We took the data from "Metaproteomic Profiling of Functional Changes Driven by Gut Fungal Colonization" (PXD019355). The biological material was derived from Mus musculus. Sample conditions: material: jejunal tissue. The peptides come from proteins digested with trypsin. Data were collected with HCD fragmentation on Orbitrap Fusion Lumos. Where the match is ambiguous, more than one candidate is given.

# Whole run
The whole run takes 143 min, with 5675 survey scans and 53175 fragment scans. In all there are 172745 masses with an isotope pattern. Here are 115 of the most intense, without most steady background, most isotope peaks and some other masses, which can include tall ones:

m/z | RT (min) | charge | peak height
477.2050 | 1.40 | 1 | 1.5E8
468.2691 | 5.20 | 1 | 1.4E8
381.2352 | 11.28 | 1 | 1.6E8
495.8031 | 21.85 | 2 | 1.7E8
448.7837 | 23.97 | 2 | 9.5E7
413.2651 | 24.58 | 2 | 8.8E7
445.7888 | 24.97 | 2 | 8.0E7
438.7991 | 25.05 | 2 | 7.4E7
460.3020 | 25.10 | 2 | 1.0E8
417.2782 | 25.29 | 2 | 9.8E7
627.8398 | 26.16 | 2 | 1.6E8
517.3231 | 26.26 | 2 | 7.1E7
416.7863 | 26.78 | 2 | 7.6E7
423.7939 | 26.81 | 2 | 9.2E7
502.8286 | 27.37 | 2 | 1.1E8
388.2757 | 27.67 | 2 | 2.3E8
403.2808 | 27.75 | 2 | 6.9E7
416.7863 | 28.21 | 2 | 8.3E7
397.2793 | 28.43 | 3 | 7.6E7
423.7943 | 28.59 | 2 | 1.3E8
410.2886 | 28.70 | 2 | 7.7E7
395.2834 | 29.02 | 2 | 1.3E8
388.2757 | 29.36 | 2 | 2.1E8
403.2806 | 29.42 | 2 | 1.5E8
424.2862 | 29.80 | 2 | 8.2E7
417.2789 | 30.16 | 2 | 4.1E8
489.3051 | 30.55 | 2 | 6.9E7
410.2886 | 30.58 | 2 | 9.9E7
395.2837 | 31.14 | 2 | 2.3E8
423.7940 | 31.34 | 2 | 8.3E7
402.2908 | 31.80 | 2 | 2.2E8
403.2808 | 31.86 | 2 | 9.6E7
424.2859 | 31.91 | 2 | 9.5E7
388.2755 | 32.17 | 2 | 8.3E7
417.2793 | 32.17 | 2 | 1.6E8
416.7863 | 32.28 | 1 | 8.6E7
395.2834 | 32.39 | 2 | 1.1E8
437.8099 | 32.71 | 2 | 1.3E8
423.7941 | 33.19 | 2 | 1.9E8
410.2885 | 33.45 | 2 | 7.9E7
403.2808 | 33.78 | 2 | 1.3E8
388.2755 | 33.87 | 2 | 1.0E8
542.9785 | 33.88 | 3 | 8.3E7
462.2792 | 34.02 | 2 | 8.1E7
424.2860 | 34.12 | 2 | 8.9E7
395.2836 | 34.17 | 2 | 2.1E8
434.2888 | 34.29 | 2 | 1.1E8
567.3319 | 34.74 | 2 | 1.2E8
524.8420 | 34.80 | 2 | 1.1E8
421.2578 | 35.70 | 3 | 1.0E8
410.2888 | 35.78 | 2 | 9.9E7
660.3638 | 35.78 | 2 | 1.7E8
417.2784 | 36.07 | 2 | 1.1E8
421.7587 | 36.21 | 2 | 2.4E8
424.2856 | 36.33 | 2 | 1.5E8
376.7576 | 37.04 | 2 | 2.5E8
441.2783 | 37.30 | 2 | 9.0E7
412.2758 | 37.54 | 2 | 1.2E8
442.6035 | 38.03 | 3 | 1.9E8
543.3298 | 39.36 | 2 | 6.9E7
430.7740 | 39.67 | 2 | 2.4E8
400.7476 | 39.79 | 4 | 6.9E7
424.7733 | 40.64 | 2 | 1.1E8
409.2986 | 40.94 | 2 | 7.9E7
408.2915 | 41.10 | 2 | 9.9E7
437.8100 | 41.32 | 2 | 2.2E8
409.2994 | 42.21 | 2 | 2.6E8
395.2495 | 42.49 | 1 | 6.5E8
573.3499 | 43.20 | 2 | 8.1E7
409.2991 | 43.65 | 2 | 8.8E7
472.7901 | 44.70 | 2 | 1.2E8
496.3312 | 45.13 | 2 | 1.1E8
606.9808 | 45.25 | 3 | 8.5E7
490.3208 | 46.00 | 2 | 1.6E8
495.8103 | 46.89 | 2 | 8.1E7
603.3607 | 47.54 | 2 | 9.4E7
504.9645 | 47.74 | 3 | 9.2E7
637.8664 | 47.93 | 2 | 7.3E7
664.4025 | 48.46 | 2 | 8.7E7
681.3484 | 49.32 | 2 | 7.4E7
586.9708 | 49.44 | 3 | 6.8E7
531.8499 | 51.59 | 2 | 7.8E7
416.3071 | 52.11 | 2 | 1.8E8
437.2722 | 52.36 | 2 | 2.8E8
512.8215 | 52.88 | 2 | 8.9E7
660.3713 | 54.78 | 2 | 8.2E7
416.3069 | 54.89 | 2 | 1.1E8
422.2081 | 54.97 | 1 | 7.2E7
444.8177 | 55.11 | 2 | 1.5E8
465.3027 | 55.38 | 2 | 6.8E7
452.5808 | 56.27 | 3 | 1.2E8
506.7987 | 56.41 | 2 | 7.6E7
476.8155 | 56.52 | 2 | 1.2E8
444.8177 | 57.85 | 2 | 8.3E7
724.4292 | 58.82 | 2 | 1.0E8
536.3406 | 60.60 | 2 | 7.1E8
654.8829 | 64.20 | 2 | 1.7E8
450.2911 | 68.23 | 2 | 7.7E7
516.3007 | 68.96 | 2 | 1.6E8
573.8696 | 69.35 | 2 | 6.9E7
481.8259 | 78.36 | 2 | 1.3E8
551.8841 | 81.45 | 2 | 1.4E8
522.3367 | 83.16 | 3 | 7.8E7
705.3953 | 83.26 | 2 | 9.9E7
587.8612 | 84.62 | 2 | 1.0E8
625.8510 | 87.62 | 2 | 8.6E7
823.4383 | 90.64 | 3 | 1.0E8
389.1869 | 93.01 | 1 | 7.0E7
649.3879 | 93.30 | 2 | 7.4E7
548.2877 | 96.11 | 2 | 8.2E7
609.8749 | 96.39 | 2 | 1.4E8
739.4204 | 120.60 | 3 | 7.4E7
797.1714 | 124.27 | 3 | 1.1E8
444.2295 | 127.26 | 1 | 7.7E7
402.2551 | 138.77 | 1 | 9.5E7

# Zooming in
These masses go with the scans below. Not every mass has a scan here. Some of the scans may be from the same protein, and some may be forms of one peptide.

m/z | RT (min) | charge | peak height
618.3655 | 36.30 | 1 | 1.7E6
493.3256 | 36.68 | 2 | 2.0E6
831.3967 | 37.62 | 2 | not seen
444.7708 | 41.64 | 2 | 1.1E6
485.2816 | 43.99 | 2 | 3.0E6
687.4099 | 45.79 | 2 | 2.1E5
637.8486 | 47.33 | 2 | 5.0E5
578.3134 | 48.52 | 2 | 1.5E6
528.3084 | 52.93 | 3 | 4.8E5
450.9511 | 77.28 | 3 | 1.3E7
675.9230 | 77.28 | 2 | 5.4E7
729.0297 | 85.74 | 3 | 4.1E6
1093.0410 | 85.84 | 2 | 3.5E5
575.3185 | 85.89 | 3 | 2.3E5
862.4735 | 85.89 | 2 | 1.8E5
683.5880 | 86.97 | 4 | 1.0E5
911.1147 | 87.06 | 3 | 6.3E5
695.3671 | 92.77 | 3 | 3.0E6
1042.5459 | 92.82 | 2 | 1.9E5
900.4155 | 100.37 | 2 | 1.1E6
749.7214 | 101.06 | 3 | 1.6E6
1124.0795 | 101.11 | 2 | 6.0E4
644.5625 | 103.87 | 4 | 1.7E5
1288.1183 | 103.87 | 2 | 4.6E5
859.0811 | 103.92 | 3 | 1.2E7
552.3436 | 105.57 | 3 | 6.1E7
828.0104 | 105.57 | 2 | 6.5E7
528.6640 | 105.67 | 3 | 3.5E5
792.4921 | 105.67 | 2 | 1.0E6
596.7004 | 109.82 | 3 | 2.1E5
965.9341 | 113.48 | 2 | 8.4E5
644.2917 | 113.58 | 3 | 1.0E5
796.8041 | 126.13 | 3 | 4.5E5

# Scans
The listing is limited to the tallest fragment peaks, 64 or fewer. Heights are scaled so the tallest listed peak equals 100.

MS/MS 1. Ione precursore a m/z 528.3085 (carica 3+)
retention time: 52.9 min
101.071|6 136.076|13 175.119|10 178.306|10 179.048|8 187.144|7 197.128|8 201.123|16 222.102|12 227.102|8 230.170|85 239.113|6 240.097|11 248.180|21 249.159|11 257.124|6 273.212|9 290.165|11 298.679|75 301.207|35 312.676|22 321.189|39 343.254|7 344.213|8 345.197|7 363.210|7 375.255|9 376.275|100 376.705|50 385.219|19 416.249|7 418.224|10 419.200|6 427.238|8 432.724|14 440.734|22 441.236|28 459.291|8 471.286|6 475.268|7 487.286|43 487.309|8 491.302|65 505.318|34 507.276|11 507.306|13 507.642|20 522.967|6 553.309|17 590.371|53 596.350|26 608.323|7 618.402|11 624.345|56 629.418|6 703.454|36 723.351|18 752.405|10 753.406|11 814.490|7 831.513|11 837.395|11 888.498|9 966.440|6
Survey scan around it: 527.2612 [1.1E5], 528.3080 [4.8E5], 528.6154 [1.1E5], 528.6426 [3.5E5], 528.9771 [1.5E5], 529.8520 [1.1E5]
Annotation: 101.071 [Q immonium], 230.170 [cleaved tag], 257.124 [internal-QQ], 273.212 [a1], 301.207 [b1], 312.676 [b3^2+], 376.275 [y1], 376.705 [b4^2+], 440.734 [b5^2+], 459.291 [a2], 471.286 [y6-H2O^2+], 487.286 [b2], 491.302 [y2], 590.371 [y3], 596.350 [a3], 624.345 [b3], 703.454 [y4], 752.405 [b4], 814.490 [y5-NH3], 831.513 [y5]
Sequences that fit:
  (+229.16)-AWHQQLVDK(+229.16) (prob. 0.99)

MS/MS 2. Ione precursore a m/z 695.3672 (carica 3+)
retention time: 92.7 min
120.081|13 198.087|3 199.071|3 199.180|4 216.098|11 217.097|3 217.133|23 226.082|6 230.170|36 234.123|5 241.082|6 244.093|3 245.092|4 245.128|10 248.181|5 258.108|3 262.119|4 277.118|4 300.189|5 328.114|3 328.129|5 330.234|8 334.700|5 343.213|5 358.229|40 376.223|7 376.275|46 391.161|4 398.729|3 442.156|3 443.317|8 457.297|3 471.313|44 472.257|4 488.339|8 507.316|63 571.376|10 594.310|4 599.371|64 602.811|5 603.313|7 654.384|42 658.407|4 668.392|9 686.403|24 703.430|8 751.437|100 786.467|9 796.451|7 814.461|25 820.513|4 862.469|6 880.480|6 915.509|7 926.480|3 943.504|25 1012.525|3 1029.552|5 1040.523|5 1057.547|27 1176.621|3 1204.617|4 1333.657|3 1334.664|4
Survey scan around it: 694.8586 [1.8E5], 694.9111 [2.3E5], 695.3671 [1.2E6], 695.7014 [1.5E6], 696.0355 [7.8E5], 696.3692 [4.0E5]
Annotation: 120.081 [F immonium], 198.087 [internal-QS-H2O], 216.098 [internal-QS], 217.133 [internal-PF-CO], 226.082 [internal-EN-H2O], 230.170 [cleaved tag], 234.123 [internal-NF-CO], 244.093 [internal-EN], 245.128 [internal-PF], 258.108 [internal-QE], 262.119 [internal-NF], 277.118 [internal-FE], 330.234 [a1], 358.229 [b1], 376.223 [y4^2+], 376.275 [y1], 391.161 [internal-ENF], 443.317 [a2], 471.313 [b2], 507.316 [y2], 571.376 [a3], 599.371 [b3], 654.384 [y3], 658.407 [a4], 668.392 [b4-H2O], 686.403 [b4], 751.437 [y4], 786.467 [a5], 796.451 [b5-H2O], 814.461 [b5], 862.469 [y5-H2O], 880.480 [y5], 915.509 [a6], 926.480 [b6-NH3], 943.504 [b6], 1029.552 [a7], 1040.523 [b7-NH3], 1057.547 [b7], 1176.621 [a8], 1204.617 [b8], 1333.657 [b9], 1334.664 [b9 isotope]
Sequences that fit:
  (+229.16)-QLQSQENFEPFMK(+229.16) (prob. 0.99)

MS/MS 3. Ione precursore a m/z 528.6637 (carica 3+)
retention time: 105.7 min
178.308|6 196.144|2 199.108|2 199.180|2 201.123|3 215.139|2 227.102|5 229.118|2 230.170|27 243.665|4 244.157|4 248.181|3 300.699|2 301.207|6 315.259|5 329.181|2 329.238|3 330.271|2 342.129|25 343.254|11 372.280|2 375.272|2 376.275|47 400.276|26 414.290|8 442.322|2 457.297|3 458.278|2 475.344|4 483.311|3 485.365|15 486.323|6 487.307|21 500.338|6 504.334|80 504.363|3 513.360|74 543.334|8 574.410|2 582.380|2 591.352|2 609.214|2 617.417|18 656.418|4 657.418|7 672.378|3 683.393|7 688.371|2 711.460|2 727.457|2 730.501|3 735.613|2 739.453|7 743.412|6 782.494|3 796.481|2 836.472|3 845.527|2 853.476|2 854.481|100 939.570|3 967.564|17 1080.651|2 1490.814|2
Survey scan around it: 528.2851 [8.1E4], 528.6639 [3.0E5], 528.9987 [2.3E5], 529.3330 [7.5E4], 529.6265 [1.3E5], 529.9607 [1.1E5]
Annotation: 199.108 [internal-PE-CO], 201.123 [internal-DL-CO], 227.102 [internal-PE], 229.118 [internal-DL], 230.170 [cleaved tag], 244.157 [y2-NH3^2+], 300.699 [y3-NH3^2+], 315.259 [a1], 342.129 [internal-PED], 343.254 [b1], 372.280 [a2], 376.275 [y1], 400.276 [b2], 485.365 [a3], 486.323 [y2-H2O], 487.307 [y2-NH3], 504.334 [y2], 513.360 [b3], 617.417 [y3], 711.460 [a5], 730.501 [y4], 739.453 [b5], 836.472 [b6-H2O], 845.527 [y5], 854.481 [b6], 939.570 [a7], 967.564 [b7], 1080.651 [b8]
Sequences that fit:
  (+229.16)-IGLPEDLIQK(+229.16) (prob. 0.99)

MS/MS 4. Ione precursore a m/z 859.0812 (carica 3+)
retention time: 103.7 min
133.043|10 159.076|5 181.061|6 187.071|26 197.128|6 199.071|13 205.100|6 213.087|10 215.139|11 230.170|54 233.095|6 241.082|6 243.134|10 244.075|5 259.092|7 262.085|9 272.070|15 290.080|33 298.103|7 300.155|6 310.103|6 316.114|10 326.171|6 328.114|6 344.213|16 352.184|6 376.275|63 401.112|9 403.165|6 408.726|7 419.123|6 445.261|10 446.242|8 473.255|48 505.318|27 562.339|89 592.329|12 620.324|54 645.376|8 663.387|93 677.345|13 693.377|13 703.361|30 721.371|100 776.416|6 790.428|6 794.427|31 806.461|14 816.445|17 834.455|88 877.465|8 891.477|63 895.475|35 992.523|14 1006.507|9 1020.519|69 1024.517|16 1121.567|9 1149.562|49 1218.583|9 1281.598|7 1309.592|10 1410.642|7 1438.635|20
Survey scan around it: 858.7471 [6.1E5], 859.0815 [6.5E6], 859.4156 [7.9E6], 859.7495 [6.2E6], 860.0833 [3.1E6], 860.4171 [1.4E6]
Annotation: 133.043 [C(cam) immonium], 159.076 [internal-TG], 187.071 [internal-GE], 197.128 [internal-TL-H2O], 205.100 [internal-TM-CO], 215.139 [internal-TL], 230.170 [cleaved tag], 233.095 [internal-TM], 241.082 [internal-EE-H2O], 243.134 [internal-EL], 259.092 [internal-EE], 262.085 [internal-EC(+57.02)-CO], 272.070 [internal-EC(+57.02)-H2O], 290.080 [internal-EC(+57.02)], 298.103 [internal-GEE-H2O], 300.155 [internal-LGE], 316.114 [internal-GEE], 344.213 [b1], 376.275 [y1], 401.112 [internal-EEC(+57.02)-H2O], 403.165 [internal-C(+57.02)EL], 419.123 [internal-EEC(+57.02)], 445.261 [a2], 473.255 [b2], 505.318 [y2], 562.339 [y3], 592.329 [a3], 620.324 [b3], 645.376 [y4-H2O], 663.387 [y4], 693.377 [a4], 703.361 [b4-H2O], 721.371 [b4], 776.416 [y5-H2O], 794.427 [y5], 806.461 [a5], 816.445 [b5-H2O], 834.455 [b5], 877.465 [y6-H2O], 891.477 [b6], 895.475 [y6], 992.523 [a7], 1006.507 [y7-H2O], 1020.519 [b7], 1024.517 [y7], 1121.567 [a8], 1149.562 [b8], 1281.598 [a9], 1309.592 [b9], 1410.642 [a10], 1438.635 [b10]
Sequences that fit:
  (+229.16)-NEFTLGEEC(+57.02)ELETMTGEK(+229.16) (prob. 0.99)

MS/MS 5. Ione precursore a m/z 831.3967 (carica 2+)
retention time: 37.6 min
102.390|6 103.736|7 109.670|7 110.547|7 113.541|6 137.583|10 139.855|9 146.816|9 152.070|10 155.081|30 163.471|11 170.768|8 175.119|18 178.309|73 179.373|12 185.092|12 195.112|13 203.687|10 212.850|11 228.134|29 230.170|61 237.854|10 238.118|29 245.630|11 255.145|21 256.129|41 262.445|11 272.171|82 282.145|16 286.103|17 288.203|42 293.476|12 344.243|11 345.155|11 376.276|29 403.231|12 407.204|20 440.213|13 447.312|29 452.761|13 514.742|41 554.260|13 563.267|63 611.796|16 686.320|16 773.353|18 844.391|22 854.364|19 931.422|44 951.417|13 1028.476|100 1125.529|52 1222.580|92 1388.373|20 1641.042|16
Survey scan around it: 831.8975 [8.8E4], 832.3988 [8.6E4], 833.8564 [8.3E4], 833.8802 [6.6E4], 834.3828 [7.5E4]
Annotation: 155.081 [internal-PG], 175.119 [y1], 185.092 [b2], 195.112 [internal-PP], 238.118 [internal-PGT-H2O], 255.145 [y2-NH3], 256.129 [internal-PGT], 272.171 [y2], 282.145 [b3], 440.213 [b5], 514.742 [y12^2+], 563.267 [y13^2+], 611.796 [y14^2+], 686.320 [y8], 773.353 [y9], 844.391 [y10], 931.422 [y11], 1028.476 [y12], 1125.529 [y13], 1222.580 [y14]
Sequences that fit:
  (+42.01)-AAPGTPPPSASGGGGGEPR (prob. 0.99)

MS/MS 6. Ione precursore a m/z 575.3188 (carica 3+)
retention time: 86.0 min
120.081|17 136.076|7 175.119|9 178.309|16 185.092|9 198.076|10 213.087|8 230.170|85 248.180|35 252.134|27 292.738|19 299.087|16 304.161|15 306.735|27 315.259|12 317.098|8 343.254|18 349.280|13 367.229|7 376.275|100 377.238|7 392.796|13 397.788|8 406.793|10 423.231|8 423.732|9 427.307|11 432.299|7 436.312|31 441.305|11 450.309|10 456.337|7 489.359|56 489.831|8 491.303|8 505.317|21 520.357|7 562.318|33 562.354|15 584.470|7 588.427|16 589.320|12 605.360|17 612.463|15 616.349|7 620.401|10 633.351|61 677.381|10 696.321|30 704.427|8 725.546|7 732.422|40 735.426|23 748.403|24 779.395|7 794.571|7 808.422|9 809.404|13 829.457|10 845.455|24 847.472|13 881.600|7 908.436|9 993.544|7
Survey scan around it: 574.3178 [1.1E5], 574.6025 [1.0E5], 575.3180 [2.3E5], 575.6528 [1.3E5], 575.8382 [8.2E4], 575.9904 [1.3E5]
Annotation: 120.081 [F immonium], 230.170 [cleaved tag], 376.275 [y1], 377.238 [b1], 423.231 [y5^2+], 423.732 [y5^2+ isotope], 505.317 [y2], 562.318 [b4], 605.360 [a5], 616.349 [y3-NH3], 633.351 [b5], 704.427 [a6], 732.422 [b6], 748.403 [y4], 845.455 [y5]
Sequences that fit:
  (+229.16)-FGGAAVFPDQEK(+229.16) (prob. 0.99)

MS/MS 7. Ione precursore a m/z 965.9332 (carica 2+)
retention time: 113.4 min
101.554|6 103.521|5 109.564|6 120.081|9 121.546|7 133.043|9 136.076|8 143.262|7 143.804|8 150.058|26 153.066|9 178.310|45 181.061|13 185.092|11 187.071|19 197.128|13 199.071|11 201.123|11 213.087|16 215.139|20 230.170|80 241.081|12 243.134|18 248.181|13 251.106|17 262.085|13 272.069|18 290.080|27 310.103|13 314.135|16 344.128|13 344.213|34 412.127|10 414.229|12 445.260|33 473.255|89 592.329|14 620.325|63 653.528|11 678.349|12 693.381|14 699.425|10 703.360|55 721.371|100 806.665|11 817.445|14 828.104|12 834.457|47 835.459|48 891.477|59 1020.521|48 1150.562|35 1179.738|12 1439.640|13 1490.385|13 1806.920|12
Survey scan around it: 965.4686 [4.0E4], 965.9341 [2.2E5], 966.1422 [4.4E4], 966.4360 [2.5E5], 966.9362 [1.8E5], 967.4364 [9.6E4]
Against scan 4, this peptide measures about 644.37 Da lighter. Shared peaks include that scan's b1, b2, b3, b4, b5, b6 and b7. Shifted by that mass: scan 4's y5 to 150.058 (y1 here), y6 to 251.106 (y2 here).
Annotation: 120.081 [F immonium], 133.043 [C(cam) immonium], 150.058 [y1], 187.071 [internal-GE], 197.128 [internal-TL-H2O], 215.139 [internal-TL], 230.170 [cleaved tag], 243.134 [internal-EL], 251.106 [y2], 262.085 [internal-EC(+57.02)-CO], 272.069 [internal-EC(+57.02)-H2O], 290.080 [internal-EC(+57.02)], 344.213 [b1], 445.260 [a2], 473.255 [b2], 592.329 [a3], 620.325 [b3], 693.381 [a4], 703.360 [b4-H2O], 721.371 [b4], 834.457 [b5], 835.459 [b5 isotope], 891.477 [b6], 1020.521 [b7]
Sequences that fit:
  (+229.16)-NEFTLGEEC(+57.02)ELETM (prob. 0.99)

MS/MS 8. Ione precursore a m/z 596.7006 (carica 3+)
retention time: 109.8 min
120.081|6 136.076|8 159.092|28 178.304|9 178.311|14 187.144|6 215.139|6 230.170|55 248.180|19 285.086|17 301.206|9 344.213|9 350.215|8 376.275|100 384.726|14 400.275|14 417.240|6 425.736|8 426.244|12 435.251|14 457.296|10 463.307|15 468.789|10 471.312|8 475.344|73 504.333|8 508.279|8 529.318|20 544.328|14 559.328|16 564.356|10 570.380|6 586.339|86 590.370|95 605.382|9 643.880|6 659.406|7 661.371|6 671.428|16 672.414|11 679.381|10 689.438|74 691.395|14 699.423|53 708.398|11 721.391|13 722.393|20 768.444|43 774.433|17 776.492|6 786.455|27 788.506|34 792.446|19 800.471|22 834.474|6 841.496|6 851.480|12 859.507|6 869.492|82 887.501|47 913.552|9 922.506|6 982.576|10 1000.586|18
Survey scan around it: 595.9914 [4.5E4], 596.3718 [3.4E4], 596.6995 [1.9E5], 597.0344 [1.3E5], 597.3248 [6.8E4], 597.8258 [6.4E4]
Annotation: 187.144 [internal-TL-CO], 215.139 [internal-TL], 230.170 [cleaved tag], 301.206 [b1], 376.275 [y1], 400.275 [b2], 475.344 [y2], 529.318 [b3], 586.339 [b4], 590.370 [y3], 671.428 [y4-H2O], 672.414 [y4-NH3], 689.438 [y4], 699.423 [b5], 768.444 [b6-H2O], 786.455 [b6], 788.506 [y5], 859.507 [a7], 869.492 [b7-H2O], 887.501 [b7], 982.576 [b8-H2O], 1000.586 [b8]
Sequences that fit:
  (+229.16)-AVEGLSTLVVDVK(+229.16) (prob. 0.99)
Probably co-isolated: (+229.16)-MFVGGLSWDTSK(+229.16)/3 at m/z 595.99, with 463.307 [y2], 508.279 [b2], 564.356 [y3], 679.381 [y4], 721.391 [b5], 834.474 [b6]

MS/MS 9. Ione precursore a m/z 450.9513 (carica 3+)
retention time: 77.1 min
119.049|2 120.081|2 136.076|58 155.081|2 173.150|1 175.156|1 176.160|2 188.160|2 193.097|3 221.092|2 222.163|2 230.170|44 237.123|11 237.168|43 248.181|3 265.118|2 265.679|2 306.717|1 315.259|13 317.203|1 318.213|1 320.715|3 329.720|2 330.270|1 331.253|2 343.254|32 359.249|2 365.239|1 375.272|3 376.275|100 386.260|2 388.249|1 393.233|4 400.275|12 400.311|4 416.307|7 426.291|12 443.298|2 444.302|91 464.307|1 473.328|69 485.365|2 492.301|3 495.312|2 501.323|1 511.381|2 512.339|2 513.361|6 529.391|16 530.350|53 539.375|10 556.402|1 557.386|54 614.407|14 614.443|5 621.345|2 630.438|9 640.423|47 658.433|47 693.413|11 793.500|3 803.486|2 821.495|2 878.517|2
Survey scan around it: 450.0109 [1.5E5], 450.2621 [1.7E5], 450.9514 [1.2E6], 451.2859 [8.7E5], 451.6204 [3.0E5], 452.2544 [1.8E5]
Annotation: 136.076 [Y immonium], 155.081 [internal-GP], 193.097 [internal-YG-CO], 221.092 [internal-YG], 230.170 [cleaved tag], 237.123 [internal-TY-CO], 237.168 [y2^2+], 265.118 [internal-TY], 265.679 [y3^2+], 315.259 [a1], 343.254 [b1], 359.249 [y1-NH3], 376.275 [y1], 416.307 [a2], 426.291 [b2-H2O], 444.302 [b2], 473.328 [y2], 512.339 [y3-H2O], 529.391 [a3], 530.350 [y3], 539.375 [b3-H2O], 557.386 [b3], 630.438 [a4], 640.423 [b4-H2O], 658.433 [b4], 693.413 [y4], 793.500 [a5], 803.486 [b5-H2O], 821.495 [b5], 878.517 [b6]
Sequences that fit:
  (+229.16)-LTITYGPK(+229.16) (prob. 0.99)

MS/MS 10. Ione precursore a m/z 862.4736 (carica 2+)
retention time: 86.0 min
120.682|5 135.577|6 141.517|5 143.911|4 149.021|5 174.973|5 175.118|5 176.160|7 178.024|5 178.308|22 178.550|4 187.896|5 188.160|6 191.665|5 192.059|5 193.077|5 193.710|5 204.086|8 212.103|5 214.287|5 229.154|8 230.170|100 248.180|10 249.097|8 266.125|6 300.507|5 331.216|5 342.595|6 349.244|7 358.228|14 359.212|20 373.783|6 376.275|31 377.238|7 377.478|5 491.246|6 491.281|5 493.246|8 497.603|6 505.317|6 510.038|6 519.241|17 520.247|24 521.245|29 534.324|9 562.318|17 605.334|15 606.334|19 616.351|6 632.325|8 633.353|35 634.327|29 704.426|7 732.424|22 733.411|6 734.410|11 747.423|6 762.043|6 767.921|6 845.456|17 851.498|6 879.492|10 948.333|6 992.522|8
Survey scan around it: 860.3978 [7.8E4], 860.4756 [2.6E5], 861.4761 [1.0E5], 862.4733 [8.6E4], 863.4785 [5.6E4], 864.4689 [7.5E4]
Same neutral mass as scan 6, at another charge and at about the same time. Shared peaks include that scan's b1, b4, b5, b6, y1, y2 and y5.
Annotation: 230.170 [cleaved tag], 349.244 [a1], 376.275 [y1], 377.238 [b1], 491.281 [b3], 505.317 [y2], 534.324 [a4], 562.318 [b4], 616.351 [y3-NH3], 633.353 [b5], 704.426 [a6], 732.424 [b6], 845.456 [y5], 851.498 [a7], 879.492 [b7], 992.522 [y6]
Sequences that fit:
  (+229.16)-FGGAAVFPDQEK(+229.16) (prob. 0.99)

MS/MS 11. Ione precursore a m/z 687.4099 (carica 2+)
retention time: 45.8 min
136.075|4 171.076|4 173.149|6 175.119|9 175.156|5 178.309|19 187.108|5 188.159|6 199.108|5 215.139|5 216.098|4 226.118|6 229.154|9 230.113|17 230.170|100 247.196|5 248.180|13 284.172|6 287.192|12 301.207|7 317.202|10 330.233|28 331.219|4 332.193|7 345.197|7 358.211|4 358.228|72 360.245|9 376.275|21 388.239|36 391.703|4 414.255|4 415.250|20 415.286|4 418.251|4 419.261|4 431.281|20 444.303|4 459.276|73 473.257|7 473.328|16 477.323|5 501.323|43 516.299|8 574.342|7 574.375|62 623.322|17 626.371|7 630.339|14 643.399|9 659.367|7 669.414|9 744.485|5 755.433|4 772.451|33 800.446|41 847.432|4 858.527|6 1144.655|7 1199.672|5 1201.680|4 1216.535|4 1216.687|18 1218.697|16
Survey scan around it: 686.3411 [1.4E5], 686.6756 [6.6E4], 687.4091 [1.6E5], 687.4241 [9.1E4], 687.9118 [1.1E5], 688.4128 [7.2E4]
Annotation: 230.113 [internal-AGT], 230.170 [cleaved tag], 287.192 [b1], 330.233 [a2], 358.228 [b2], 376.275 [y1], 415.250 [b3], 477.323 [y2], 516.299 [b4], 574.375 [y3], 630.339 [b5], 744.485 [y5], 772.451 [a7], 800.446 [b7], 858.527 [y6]
Sequences that fit:
  (+229.16)-GAGTNGLPTK(+229.16) (prob. 0.99)

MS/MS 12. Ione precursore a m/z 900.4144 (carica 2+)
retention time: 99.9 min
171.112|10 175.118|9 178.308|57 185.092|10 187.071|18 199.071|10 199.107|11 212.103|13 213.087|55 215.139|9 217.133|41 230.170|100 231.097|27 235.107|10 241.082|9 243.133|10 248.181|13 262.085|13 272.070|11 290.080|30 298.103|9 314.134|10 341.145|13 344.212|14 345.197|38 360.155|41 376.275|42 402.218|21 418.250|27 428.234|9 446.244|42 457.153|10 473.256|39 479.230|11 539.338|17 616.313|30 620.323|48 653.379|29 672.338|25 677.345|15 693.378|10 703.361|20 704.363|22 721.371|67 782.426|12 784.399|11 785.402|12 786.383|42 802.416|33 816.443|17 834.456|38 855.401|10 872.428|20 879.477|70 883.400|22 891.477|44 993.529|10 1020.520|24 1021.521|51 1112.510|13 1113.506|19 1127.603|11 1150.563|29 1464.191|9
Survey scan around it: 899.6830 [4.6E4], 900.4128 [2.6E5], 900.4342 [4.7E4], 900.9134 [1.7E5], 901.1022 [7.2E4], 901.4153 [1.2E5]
Against scan 7, this peptide measures about 131.04 Da lighter. Shared peaks include that scan's b1, b2, b3, b4, b5, b6 and b7.
Annotation: 230.170 [cleaved tag], 231.097 [y2-H2O], 344.212 [b1], 473.256 [b2], 620.323 [b3], 693.378 [a4], 703.361 [b4-H2O], 721.371 [b4], 816.443 [b5-H2O], 834.456 [b5], 891.477 [b6], 1020.520 [b7]
Sequences that fit:
  (+229.16)-NEFTLGEEC(+57.02)ELET (prob. 0.99)

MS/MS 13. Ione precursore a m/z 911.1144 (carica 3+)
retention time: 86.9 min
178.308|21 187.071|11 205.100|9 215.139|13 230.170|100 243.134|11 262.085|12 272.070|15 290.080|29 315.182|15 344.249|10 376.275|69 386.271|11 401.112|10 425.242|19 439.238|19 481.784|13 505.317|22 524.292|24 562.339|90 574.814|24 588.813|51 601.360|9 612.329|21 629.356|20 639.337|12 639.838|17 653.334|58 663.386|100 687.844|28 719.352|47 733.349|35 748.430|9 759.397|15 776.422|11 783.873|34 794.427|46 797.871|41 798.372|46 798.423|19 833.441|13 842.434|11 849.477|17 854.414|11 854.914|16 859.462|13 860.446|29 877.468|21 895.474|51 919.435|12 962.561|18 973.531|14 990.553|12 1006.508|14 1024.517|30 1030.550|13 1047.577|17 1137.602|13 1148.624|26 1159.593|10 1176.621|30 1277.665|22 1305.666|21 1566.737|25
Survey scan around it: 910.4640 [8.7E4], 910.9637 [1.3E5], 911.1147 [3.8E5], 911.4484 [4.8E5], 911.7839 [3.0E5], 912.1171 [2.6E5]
Compared with scan 4, the neutral mass is about 156.10 Da heavier. The peaks in common include scan 4's y1, y2, y3, y4, y5, y6 and y7. Moved by the same mass: scan 4's b2 to 629.356 (b3 here), b3 to 776.422 (b4 here), b4 to 877.468 (b5 here), b5 to 990.553 (b6 here), b6 to 1047.577 (b7 here).
Annotation: 187.071 [internal-GE], 215.139 [internal-TL], 230.170 [cleaved tag], 243.134 [internal-EL], 262.085 [internal-EC(+57.02)-CO], 272.070 [internal-EC(+57.02)-H2O], 290.080 [internal-EC(+57.02)], 315.182 [b3^2+], 376.275 [y1], 386.271 [b1], 439.238 [b5^2+], 505.317 [y2], 524.292 [b7^2+], 562.339 [y3], 588.813 [b8^2+], 601.360 [a3], 612.329 [b3-NH3], 629.356 [b3], 653.334 [b9^2+], 663.386 [y4], 733.349 [b10^2+], 748.430 [a4], 759.397 [b4-NH3], 776.422 [b4], 794.427 [y5], 797.871 [b11^2+], 798.372 [b11^2+ isotope], 849.477 [a5], 854.414 [b12^2+], 854.914 [b12^2+ isotope], 859.462 [b5-H2O], 860.446 [b5-NH3], 877.468 [b5], 895.474 [y6], 962.561 [a6], 973.531 [b6-NH3], 990.553 [b6], 1006.508 [y7-H2O], 1024.517 [y7], 1030.550 [b7-NH3], 1047.577 [b7], 1137.602 [y8], 1148.624 [a8], 1159.593 [b8-NH3], 1176.621 [b8], 1277.665 [a9], 1305.666 [b9]
Sequences that fit:
  (+229.16)-RNEFTLGEEC(+57.02)ELETMTGEK(+229.16) (prob. 0.99)

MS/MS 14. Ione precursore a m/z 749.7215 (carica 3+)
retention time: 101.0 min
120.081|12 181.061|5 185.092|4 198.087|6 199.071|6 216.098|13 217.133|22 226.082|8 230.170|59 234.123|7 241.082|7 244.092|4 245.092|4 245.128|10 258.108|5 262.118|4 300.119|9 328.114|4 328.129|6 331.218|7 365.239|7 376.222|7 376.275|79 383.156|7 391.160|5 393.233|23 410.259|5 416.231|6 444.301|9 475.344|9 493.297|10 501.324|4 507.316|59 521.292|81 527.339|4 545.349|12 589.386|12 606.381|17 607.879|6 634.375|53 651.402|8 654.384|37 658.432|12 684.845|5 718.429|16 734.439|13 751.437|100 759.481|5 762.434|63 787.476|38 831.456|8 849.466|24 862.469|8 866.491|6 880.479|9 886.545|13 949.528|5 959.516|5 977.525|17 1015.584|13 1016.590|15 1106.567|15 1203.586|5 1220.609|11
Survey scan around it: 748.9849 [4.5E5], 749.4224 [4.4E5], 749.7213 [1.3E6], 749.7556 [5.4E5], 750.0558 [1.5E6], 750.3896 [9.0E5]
Compared with scan 2, this peptide measures about 163.06 Da heavier. Recurring here: that scan's y1, y2, y3, y4, y4^2+ and y5. Shifted by that mass: that scan's b1 to 521.292 (b2 here), b2 to 634.375 (b3 here), b3 to 762.434 (b4 here), b4 to 849.466 (b5 here), b5 to 977.525 (b6 here).
Annotation: 120.081 [F immonium], 198.087 [internal-QS-H2O], 216.098 [internal-QS], 217.133 [internal-PF-CO], 226.082 [internal-EN-H2O], 230.170 [cleaved tag], 234.123 [internal-NF-CO], 244.092 [internal-EN], 245.128 [internal-PF], 258.108 [internal-QE], 262.118 [internal-NF], 365.239 [a1], 376.222 [y4^2+], 376.275 [y1], 391.160 [internal-ENF], 393.233 [b1], 493.297 [a2], 507.316 [y2], 521.292 [b2], 606.381 [a3], 634.375 [b3], 654.384 [y3], 734.439 [a4], 751.437 [y4], 762.434 [b4], 831.456 [b5-H2O], 849.466 [b5], 862.469 [y5-H2O], 880.479 [y5], 949.528 [a6], 959.516 [b6-H2O], 977.525 [b6], 1106.567 [b7], 1203.586 [b8-NH3], 1220.609 [b8]
Sequences that fit:
  (+229.16)-YQLQSQENFEPFMK(+229.16) (prob. 0.99)
Probably co-isolated: (+229.16)-TITLEVEPSDTIENVK(+229.16)/3 at m/z 749.42, with 444.301 [b2], 475.344 [y2], 545.349 [b3], 589.386 [y3], 658.432 [b4], 718.429 [y4], 787.476 [b5], 886.545 [b6], 1015.584 [b7]

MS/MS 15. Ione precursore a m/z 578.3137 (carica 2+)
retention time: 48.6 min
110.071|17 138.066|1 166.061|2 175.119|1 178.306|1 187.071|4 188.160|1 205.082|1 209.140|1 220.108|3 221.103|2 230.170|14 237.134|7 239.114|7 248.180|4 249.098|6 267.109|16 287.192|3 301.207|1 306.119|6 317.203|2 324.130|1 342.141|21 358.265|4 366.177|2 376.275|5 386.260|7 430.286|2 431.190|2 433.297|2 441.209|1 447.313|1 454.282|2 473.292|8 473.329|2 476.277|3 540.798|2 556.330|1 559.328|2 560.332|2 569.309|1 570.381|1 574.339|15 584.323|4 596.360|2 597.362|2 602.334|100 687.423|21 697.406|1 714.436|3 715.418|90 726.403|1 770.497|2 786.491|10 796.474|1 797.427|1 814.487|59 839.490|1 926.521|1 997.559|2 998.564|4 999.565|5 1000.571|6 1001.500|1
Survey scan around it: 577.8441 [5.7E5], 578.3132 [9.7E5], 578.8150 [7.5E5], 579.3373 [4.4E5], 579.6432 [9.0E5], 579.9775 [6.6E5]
Annotation: 110.071 [H immonium], 187.071 [y2-H2O], 205.082 [y2], 209.140 [internal-VH-CO], 230.170 [cleaved tag], 237.134 [internal-VH], 239.114 [internal-HE-CO], 249.098 [internal-HE-H2O], 267.109 [internal-HE], 287.192 [b1], 324.130 [y3-H2O], 342.141 [y3], 358.265 [a2], 366.177 [internal-VHE], 386.260 [b2], 441.209 [y4], 473.292 [b3], 476.277 [b7^2+], 540.798 [b8^2+], 569.309 [parent-H2O^2+], 574.339 [a4], 584.323 [b4-H2O], 602.334 [b4], 687.423 [a5], 697.406 [b5-H2O], 715.418 [b5], 786.491 [a6], 796.474 [b6-H2O], 814.487 [b6]
Sequences that fit:
  (+229.16)-GVSEIVHEG (prob. 0.99)

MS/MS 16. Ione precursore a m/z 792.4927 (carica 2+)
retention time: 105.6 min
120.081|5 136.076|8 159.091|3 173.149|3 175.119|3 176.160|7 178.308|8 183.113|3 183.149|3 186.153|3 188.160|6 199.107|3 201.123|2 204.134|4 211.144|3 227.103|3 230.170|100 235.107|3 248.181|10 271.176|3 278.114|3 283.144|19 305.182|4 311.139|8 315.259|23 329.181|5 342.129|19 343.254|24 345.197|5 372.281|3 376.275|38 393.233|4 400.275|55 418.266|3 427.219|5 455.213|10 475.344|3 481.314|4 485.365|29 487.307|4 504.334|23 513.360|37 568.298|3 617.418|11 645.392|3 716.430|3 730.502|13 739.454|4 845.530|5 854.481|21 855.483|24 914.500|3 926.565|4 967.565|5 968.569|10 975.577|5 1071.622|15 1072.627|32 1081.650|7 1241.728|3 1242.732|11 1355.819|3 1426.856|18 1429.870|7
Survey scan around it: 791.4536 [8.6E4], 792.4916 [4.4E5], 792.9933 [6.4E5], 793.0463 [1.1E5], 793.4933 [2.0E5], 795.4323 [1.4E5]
Same neutral mass as scan 3, in a different charge state and at about the same time. Shared peaks include scan 3's b5, b6, b7, y1, y2, y3, y4 and y5.
Annotation: 183.149 [internal-LP-CO], 199.107 [internal-PE-CO], 211.144 [internal-LP], 227.103 [internal-PE], 230.170 [cleaved tag], 315.259 [a1], 342.129 [internal-PED], 343.254 [b1], 372.281 [a2], 376.275 [y1], 400.275 [b2], 455.213 [internal-LPED], 485.365 [a3], 487.307 [y2-NH3], 504.334 [y2], 513.360 [b3], 568.298 [internal-PEDLI], 617.418 [y3], 730.502 [y4], 739.454 [b5], 845.530 [y5], 854.481 [b6], 967.565 [b7], 1071.622 [y7], 1241.728 [y9]
Sequences that fit:
  (+229.16)-IGLPEDLIQK(+229.16) (prob. 0.99)

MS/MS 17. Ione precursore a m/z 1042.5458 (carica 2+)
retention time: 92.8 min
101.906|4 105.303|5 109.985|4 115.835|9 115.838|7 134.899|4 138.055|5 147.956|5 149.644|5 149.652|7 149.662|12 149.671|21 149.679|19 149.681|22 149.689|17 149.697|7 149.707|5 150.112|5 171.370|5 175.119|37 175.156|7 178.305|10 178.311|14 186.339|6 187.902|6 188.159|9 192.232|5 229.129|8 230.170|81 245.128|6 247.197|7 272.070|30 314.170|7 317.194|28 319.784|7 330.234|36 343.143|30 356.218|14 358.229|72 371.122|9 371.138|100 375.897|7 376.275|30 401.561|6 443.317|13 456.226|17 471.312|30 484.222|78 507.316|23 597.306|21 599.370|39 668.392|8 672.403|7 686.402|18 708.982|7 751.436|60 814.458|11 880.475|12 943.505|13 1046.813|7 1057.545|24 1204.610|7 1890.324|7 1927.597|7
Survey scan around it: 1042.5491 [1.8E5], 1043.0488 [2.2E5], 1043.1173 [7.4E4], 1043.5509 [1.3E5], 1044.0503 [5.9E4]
The same neutral mass as scan 2, at another charge and at about the same time. Shared peaks include scan 2's b5, b6, b7, b8, y1, y2, y4 and y5.
Annotation: 230.170 [cleaved tag], 330.234 [a1], 358.229 [b1], 376.275 [y1], 443.317 [a2], 471.312 [b2], 507.316 [y2], 599.370 [b3], 668.392 [b4-H2O], 686.402 [b4], 751.436 [y4], 814.458 [b5], 880.475 [y5], 943.505 [b6], 1057.545 [b7], 1204.610 [b8]
Sequences that fit:
  (+229.16)-QLQSQENFEPFMK(+229.16) (prob. 0.99)

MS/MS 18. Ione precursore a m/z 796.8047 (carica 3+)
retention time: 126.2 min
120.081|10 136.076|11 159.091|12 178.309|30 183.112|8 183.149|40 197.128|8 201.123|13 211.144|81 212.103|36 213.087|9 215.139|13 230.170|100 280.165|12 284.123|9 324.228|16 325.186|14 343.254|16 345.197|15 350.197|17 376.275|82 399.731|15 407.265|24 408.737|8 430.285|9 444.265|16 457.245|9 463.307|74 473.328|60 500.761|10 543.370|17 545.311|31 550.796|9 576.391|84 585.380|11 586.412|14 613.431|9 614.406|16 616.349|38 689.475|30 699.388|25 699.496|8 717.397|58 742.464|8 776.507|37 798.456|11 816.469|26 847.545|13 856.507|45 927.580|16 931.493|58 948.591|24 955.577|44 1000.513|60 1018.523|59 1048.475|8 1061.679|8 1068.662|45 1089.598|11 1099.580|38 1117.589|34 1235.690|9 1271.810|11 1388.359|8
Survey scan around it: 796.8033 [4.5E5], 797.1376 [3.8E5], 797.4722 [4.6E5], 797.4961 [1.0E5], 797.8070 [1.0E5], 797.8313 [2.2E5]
Annotation: 183.112 [internal-VT-H2O], 183.149 [internal-PL-CO], 197.128 [internal-VP], 201.123 [internal-VT], 211.144 [internal-PL], 215.139 [internal-IT], 230.170 [cleaved tag], 324.228 [internal-PLI], 345.197 [b1], 376.275 [y1], 444.265 [b2], 463.307 [y2], 545.311 [b3], 576.391 [y3], 616.349 [b4], 689.475 [y4], 699.388 [b5-H2O], 717.397 [b5], 776.507 [y5], 798.456 [b6-H2O], 816.469 [b6], 847.545 [y6], 931.493 [b7], 948.591 [y7], 1000.513 [b8-H2O], 1018.523 [b8], 1061.679 [y8], 1089.598 [a9], 1099.580 [b9-H2O], 1117.589 [b9], 1271.810 [y10]
Sequences that fit:
  (+229.16)-DVTATVDSVPLITASILSK(+229.16) (prob. 0.99)

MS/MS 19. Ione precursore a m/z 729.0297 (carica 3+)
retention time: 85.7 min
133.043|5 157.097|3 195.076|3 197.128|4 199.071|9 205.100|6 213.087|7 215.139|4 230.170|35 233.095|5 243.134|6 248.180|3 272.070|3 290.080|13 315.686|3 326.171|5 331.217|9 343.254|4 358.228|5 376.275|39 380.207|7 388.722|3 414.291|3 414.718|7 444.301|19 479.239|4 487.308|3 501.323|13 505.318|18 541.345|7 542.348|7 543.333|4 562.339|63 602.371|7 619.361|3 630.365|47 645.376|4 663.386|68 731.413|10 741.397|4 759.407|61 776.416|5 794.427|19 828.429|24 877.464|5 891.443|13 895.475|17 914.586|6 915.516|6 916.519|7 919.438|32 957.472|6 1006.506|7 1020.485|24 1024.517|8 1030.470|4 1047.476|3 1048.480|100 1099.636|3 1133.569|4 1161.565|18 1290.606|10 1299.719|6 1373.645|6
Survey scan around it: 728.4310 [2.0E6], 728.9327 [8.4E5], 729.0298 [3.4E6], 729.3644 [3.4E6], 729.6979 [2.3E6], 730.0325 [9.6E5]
Against scan 4, this peptide measures about 390.15 Da lighter. Shared peaks include scan 4's y1, y2, y3, y4, y5, y6 and y7. Moved by the same mass: that scan's b4 to 331.217 (b1 here), b5 to 444.301 (b2 here), b6 to 501.323 (b3 here), b7 to 630.365 (b4 here), b8 to 759.407 (b5 here).
Annotation: 133.043 [C(cam) immonium], 205.100 [internal-TM-CO], 215.139 [internal-EL-CO], 230.170 [cleaved tag], 233.095 [internal-TM], 243.134 [internal-EL], 272.070 [internal-EC(+57.02)-H2O], 290.080 [internal-EC(+57.02)], 331.217 [b1], 376.275 [y1], 444.301 [b2], 487.308 [y2-H2O], 501.323 [b3], 505.318 [y2], 562.339 [y3], 602.371 [a4], 630.365 [b4], 645.376 [y4-H2O], 663.386 [y4], 731.413 [a5], 741.397 [b5-H2O], 759.407 [b5], 776.416 [y5-H2O], 794.427 [y5], 877.464 [y6-H2O], 891.443 [a6], 895.475 [y6], 919.438 [b6], 1006.506 [y7-H2O], 1020.485 [a7], 1024.517 [y7], 1030.470 [b7-H2O], 1048.480 [b7], 1133.569 [a8], 1161.565 [b8], 1290.606 [b9], 1373.645 [b10-H2O]
Sequences that fit:
  (+229.16)-TLGEEC(+57.02)ELETMTGEK(+229.16) (prob. 0.99)

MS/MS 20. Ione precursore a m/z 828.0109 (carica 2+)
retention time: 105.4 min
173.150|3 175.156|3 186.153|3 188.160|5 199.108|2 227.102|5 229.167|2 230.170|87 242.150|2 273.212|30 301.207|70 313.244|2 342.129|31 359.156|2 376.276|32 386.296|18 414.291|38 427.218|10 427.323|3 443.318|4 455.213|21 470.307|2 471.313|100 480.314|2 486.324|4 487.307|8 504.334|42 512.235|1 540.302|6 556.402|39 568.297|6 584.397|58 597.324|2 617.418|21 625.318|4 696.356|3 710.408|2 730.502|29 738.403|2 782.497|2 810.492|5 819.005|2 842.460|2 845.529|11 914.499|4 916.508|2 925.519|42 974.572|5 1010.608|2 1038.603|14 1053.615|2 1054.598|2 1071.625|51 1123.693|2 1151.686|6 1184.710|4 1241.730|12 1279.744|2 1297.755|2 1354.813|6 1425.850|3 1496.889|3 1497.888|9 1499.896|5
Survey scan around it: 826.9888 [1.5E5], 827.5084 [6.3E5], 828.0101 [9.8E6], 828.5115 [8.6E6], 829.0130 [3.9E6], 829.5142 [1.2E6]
Compared with scan 16, the neutral mass is about 71.04 Da heavier. The peaks in common include that scan's y1, y2, y3, y4, y5, y7 and y9. Shifted by that mass: scan 16's b1 to 414.291 (b2 here), b2 to 471.313 (b3 here), b3 to 584.397 (b4 here), b5 to 810.492 (b6 here), b6 to 925.519 (b7 here).
Annotation: 199.108 [internal-PE-CO], 227.102 [internal-PE], 230.170 [cleaved tag], 242.150 [internal-IQ], 273.212 [a1], 301.207 [b1], 342.129 [internal-PED], 376.276 [y1], 386.296 [a2], 414.291 [b2], 443.318 [a3], 455.213 [internal-LPED], 471.313 [b3], 486.324 [y2-H2O], 487.307 [y2-NH3], 504.334 [y2], 556.402 [a4], 568.297 [internal-PEDLI], 584.397 [b4], 617.418 [y3], 696.356 [internal-PEDLIQ], 730.502 [y4], 782.497 [a6], 810.492 [b6], 819.005 [parent-H2O^2+], 845.529 [y5], 925.519 [b7], 974.572 [y6], 1010.608 [a8], 1038.603 [b8], 1053.615 [y7-H2O], 1054.598 [y7-NH3], 1071.625 [y7], 1123.693 [a9], 1151.686 [b9], 1184.710 [y8], 1241.730 [y9], 1279.744 [b10], 1354.813 [y10]
Sequences that fit:
  (+229.16)-AIGLPEDLIQK(+229.16) (prob. 0.99)

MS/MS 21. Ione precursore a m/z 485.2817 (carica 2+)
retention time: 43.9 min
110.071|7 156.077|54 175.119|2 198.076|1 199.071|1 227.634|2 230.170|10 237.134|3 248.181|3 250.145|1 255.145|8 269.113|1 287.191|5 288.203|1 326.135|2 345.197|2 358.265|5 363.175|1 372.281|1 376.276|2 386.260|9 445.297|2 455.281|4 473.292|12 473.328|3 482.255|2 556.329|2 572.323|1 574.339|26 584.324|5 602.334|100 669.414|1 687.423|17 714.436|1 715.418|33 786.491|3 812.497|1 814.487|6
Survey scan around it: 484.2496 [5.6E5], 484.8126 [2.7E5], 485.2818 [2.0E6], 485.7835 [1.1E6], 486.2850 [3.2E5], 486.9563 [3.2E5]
Compared with scan 15, this peptide measures about 186.06 Da lighter. The peaks in common include scan 15's b1, b2, b3, b4, b5 and b6. Shifted by that mass: scan 15's y3 to 156.077 (y1 here), y4 to 255.145 (y2 here).
Annotation: 110.071 [H immonium], 156.077 [y1], 230.170 [cleaved tag], 237.134 [y2-H2O], 255.145 [y2], 287.191 [b1], 358.265 [a2], 386.260 [b2], 445.297 [a3], 455.281 [b3-H2O], 473.292 [b3], 574.339 [a4], 584.324 [b4-H2O], 602.334 [b4], 687.423 [a5], 715.418 [b5], 786.491 [a6], 814.487 [b6]
Sequences that fit:
  (+229.16)-GVSEIVH (prob. 0.99)

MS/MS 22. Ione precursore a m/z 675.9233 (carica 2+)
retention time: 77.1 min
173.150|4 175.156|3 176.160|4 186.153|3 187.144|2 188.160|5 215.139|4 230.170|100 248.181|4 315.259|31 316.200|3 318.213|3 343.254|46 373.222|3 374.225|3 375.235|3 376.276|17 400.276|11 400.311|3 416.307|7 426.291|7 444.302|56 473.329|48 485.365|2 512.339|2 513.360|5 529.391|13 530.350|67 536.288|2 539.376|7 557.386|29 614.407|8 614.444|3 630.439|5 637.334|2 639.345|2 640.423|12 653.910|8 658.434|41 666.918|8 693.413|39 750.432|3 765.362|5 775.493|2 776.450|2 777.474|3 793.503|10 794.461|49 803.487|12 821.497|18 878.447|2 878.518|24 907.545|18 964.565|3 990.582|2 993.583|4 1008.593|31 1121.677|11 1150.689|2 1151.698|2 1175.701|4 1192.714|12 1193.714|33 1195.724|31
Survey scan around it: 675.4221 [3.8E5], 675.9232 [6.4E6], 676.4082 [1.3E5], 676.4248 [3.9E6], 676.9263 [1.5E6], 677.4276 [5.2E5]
The same neutral mass as scan 9, at another charge and at about the same time. Shared peaks include scan 9's b3, b4, b5, b6, y1, y2, y3 and y4.
Annotation: 187.144 [internal-TI-CO], 215.139 [internal-TI], 230.170 [cleaved tag], 315.259 [a1], 343.254 [b1], 376.276 [y1], 416.307 [a2], 426.291 [b2-H2O], 444.302 [b2], 473.329 [y2], 512.339 [y3-H2O], 529.391 [a3], 530.350 [y3], 539.376 [b3-H2O], 557.386 [b3], 630.439 [a4], 640.423 [b4-H2O], 658.434 [b4], 666.918 [parent-H2O^2+], 693.413 [y4], 776.450 [y5-H2O], 793.503 [a5], 794.461 [y5], 803.487 [b5-H2O], 821.497 [b5], 878.518 [b6], 907.545 [y6], 990.582 [y7-H2O], 1008.593 [y7]
Sequences that fit:
  (+229.16)-LTITYGPK(+229.16) (prob. 0.99)

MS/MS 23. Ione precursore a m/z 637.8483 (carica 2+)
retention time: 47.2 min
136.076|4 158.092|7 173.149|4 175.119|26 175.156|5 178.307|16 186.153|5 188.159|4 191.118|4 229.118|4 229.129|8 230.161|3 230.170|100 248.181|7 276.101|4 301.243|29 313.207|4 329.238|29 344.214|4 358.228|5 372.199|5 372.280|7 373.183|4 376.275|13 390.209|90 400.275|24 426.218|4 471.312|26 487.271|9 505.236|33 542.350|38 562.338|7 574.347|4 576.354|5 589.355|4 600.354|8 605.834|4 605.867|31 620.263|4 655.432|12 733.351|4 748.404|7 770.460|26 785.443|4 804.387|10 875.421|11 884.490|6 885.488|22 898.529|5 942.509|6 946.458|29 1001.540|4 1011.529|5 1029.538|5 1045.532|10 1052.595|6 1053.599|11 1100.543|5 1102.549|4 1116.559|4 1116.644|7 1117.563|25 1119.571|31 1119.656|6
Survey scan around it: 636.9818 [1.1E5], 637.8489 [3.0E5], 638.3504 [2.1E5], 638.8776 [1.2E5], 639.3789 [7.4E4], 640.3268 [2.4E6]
Annotation: 158.092 [y1-NH3], 175.119 [y1], 229.118 [internal-LD], 229.129 [y2-NH3], 230.170 [cleaved tag], 301.243 [a1], 329.238 [b1], 372.199 [y4-H2O], 372.280 [a2], 373.183 [y4-NH3], 390.209 [y4], 400.275 [b2], 471.312 [b3], 505.236 [y5], 542.350 [b4], 620.263 [y6], 655.432 [b5], 733.351 [y7], 770.460 [b6], 804.387 [y8], 875.421 [y9], 885.488 [b7], 942.509 [b8], 946.458 [y10], 1001.540 [a9], 1011.529 [b9-H2O], 1029.538 [b9]
Sequences that fit:
  (+229.16)-VAAALDDGSAR (prob. 0.99)

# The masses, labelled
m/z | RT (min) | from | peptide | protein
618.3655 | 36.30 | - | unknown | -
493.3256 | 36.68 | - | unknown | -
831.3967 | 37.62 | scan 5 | (+42.01)-AAPGTPPPSASGGGGGEPR | Tymp
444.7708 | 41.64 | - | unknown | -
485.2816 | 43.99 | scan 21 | (+229.16)-GVSEIVH | Fabp1
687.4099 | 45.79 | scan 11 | (+229.16)-GAGTNGLPTK(+229.16) | UPF0729 protein C18orf32 homolog (Q91WE4)
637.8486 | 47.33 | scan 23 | (+229.16)-VAAALDDGSAR | Tymp
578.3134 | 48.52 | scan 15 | (+229.16)-GVSEIVHEG | Fabp1
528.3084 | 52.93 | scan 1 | (+229.16)-AWHQQLVDK(+229.16) | Tymp
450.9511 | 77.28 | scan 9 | (+229.16)-LTITYGPK(+229.16) | Fabp1
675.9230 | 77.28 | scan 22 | (+229.16)-LTITYGPK(+229.16) | Fabp1
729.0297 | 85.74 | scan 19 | (+229.16)-TLGEEC(+57.02)ELETMTGEK(+229.16) | Fabp1
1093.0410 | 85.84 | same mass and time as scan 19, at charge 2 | (+229.16)-TLGEEC(+57.02)ELETMTGEK(+229.16) | Fabp1
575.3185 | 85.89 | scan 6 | (+229.16)-FGGAAVFPDQEK(+229.16) | Tymp
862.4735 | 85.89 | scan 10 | (+229.16)-FGGAAVFPDQEK(+229.16) | Tymp
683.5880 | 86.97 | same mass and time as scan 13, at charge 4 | (+229.16)-RNEFTLGEEC(+57.02)ELETMTGEK(+229.16) | Fabp1
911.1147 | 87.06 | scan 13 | (+229.16)-RNEFTLGEEC(+57.02)ELETMTGEK(+229.16) | Fabp1
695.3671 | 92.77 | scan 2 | (+229.16)-QLQSQENFEPFMK(+229.16) | Fabp1
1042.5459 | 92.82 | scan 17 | (+229.16)-QLQSQENFEPFMK(+229.16) | Fabp1
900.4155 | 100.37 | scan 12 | (+229.16)-NEFTLGEEC(+57.02)ELET | Fabp1
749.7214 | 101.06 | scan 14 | (+229.16)-YQLQSQENFEPFMK(+229.16) | Fabp1
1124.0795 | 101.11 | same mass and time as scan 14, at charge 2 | (+229.16)-YQLQSQENFEPFMK(+229.16) | Fabp1
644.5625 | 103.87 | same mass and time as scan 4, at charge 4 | (+229.16)-NEFTLGEEC(+57.02)ELETMTGEK(+229.16) | Fabp1
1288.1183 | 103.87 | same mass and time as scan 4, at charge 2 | (+229.16)-NEFTLGEEC(+57.02)ELETMTGEK(+229.16) | Fabp1
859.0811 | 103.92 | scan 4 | (+229.16)-NEFTLGEEC(+57.02)ELETMTGEK(+229.16) | Fabp1
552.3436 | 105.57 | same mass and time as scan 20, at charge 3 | (+229.16)-AIGLPEDLIQK(+229.16) | Fabp1
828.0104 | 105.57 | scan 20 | (+229.16)-AIGLPEDLIQK(+229.16) | Fabp1
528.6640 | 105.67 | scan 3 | (+229.16)-IGLPEDLIQK(+229.16) | Fabp1
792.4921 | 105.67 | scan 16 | (+229.16)-IGLPEDLIQK(+229.16) | Fabp1
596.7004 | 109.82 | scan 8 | (+229.16)-AVEGLSTLVVDVK(+229.16) | Tymp
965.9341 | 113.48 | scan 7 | (+229.16)-NEFTLGEEC(+57.02)ELETM | Fabp1
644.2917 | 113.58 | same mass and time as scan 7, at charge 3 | (+229.16)-NEFTLGEEC(+57.02)ELETM | Fabp1
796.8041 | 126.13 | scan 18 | (+229.16)-DVTATVDSVPLITASILSK(+229.16) | Tymp

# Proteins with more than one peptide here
- Scans 1, 5, 6, 8, 10, 18 and 23: 6 peptides of Thymidine phosphorylase (Tymp, Q99N42). These scans cover residues 2-20, 93-101, 189-207, 209-233 and 316-326 of its 471 residues.
- Scans 2, 3, 4, 7, 9, 12, 13, 14, 15, 16, 17, 19, 20, 21 and 22: 12 peptides of Fatty acid-binding protein, liver (Fabp1, P12710). These scans cover residues 7-31, 37-45, 50-57 and 60-78 of its 127 residues.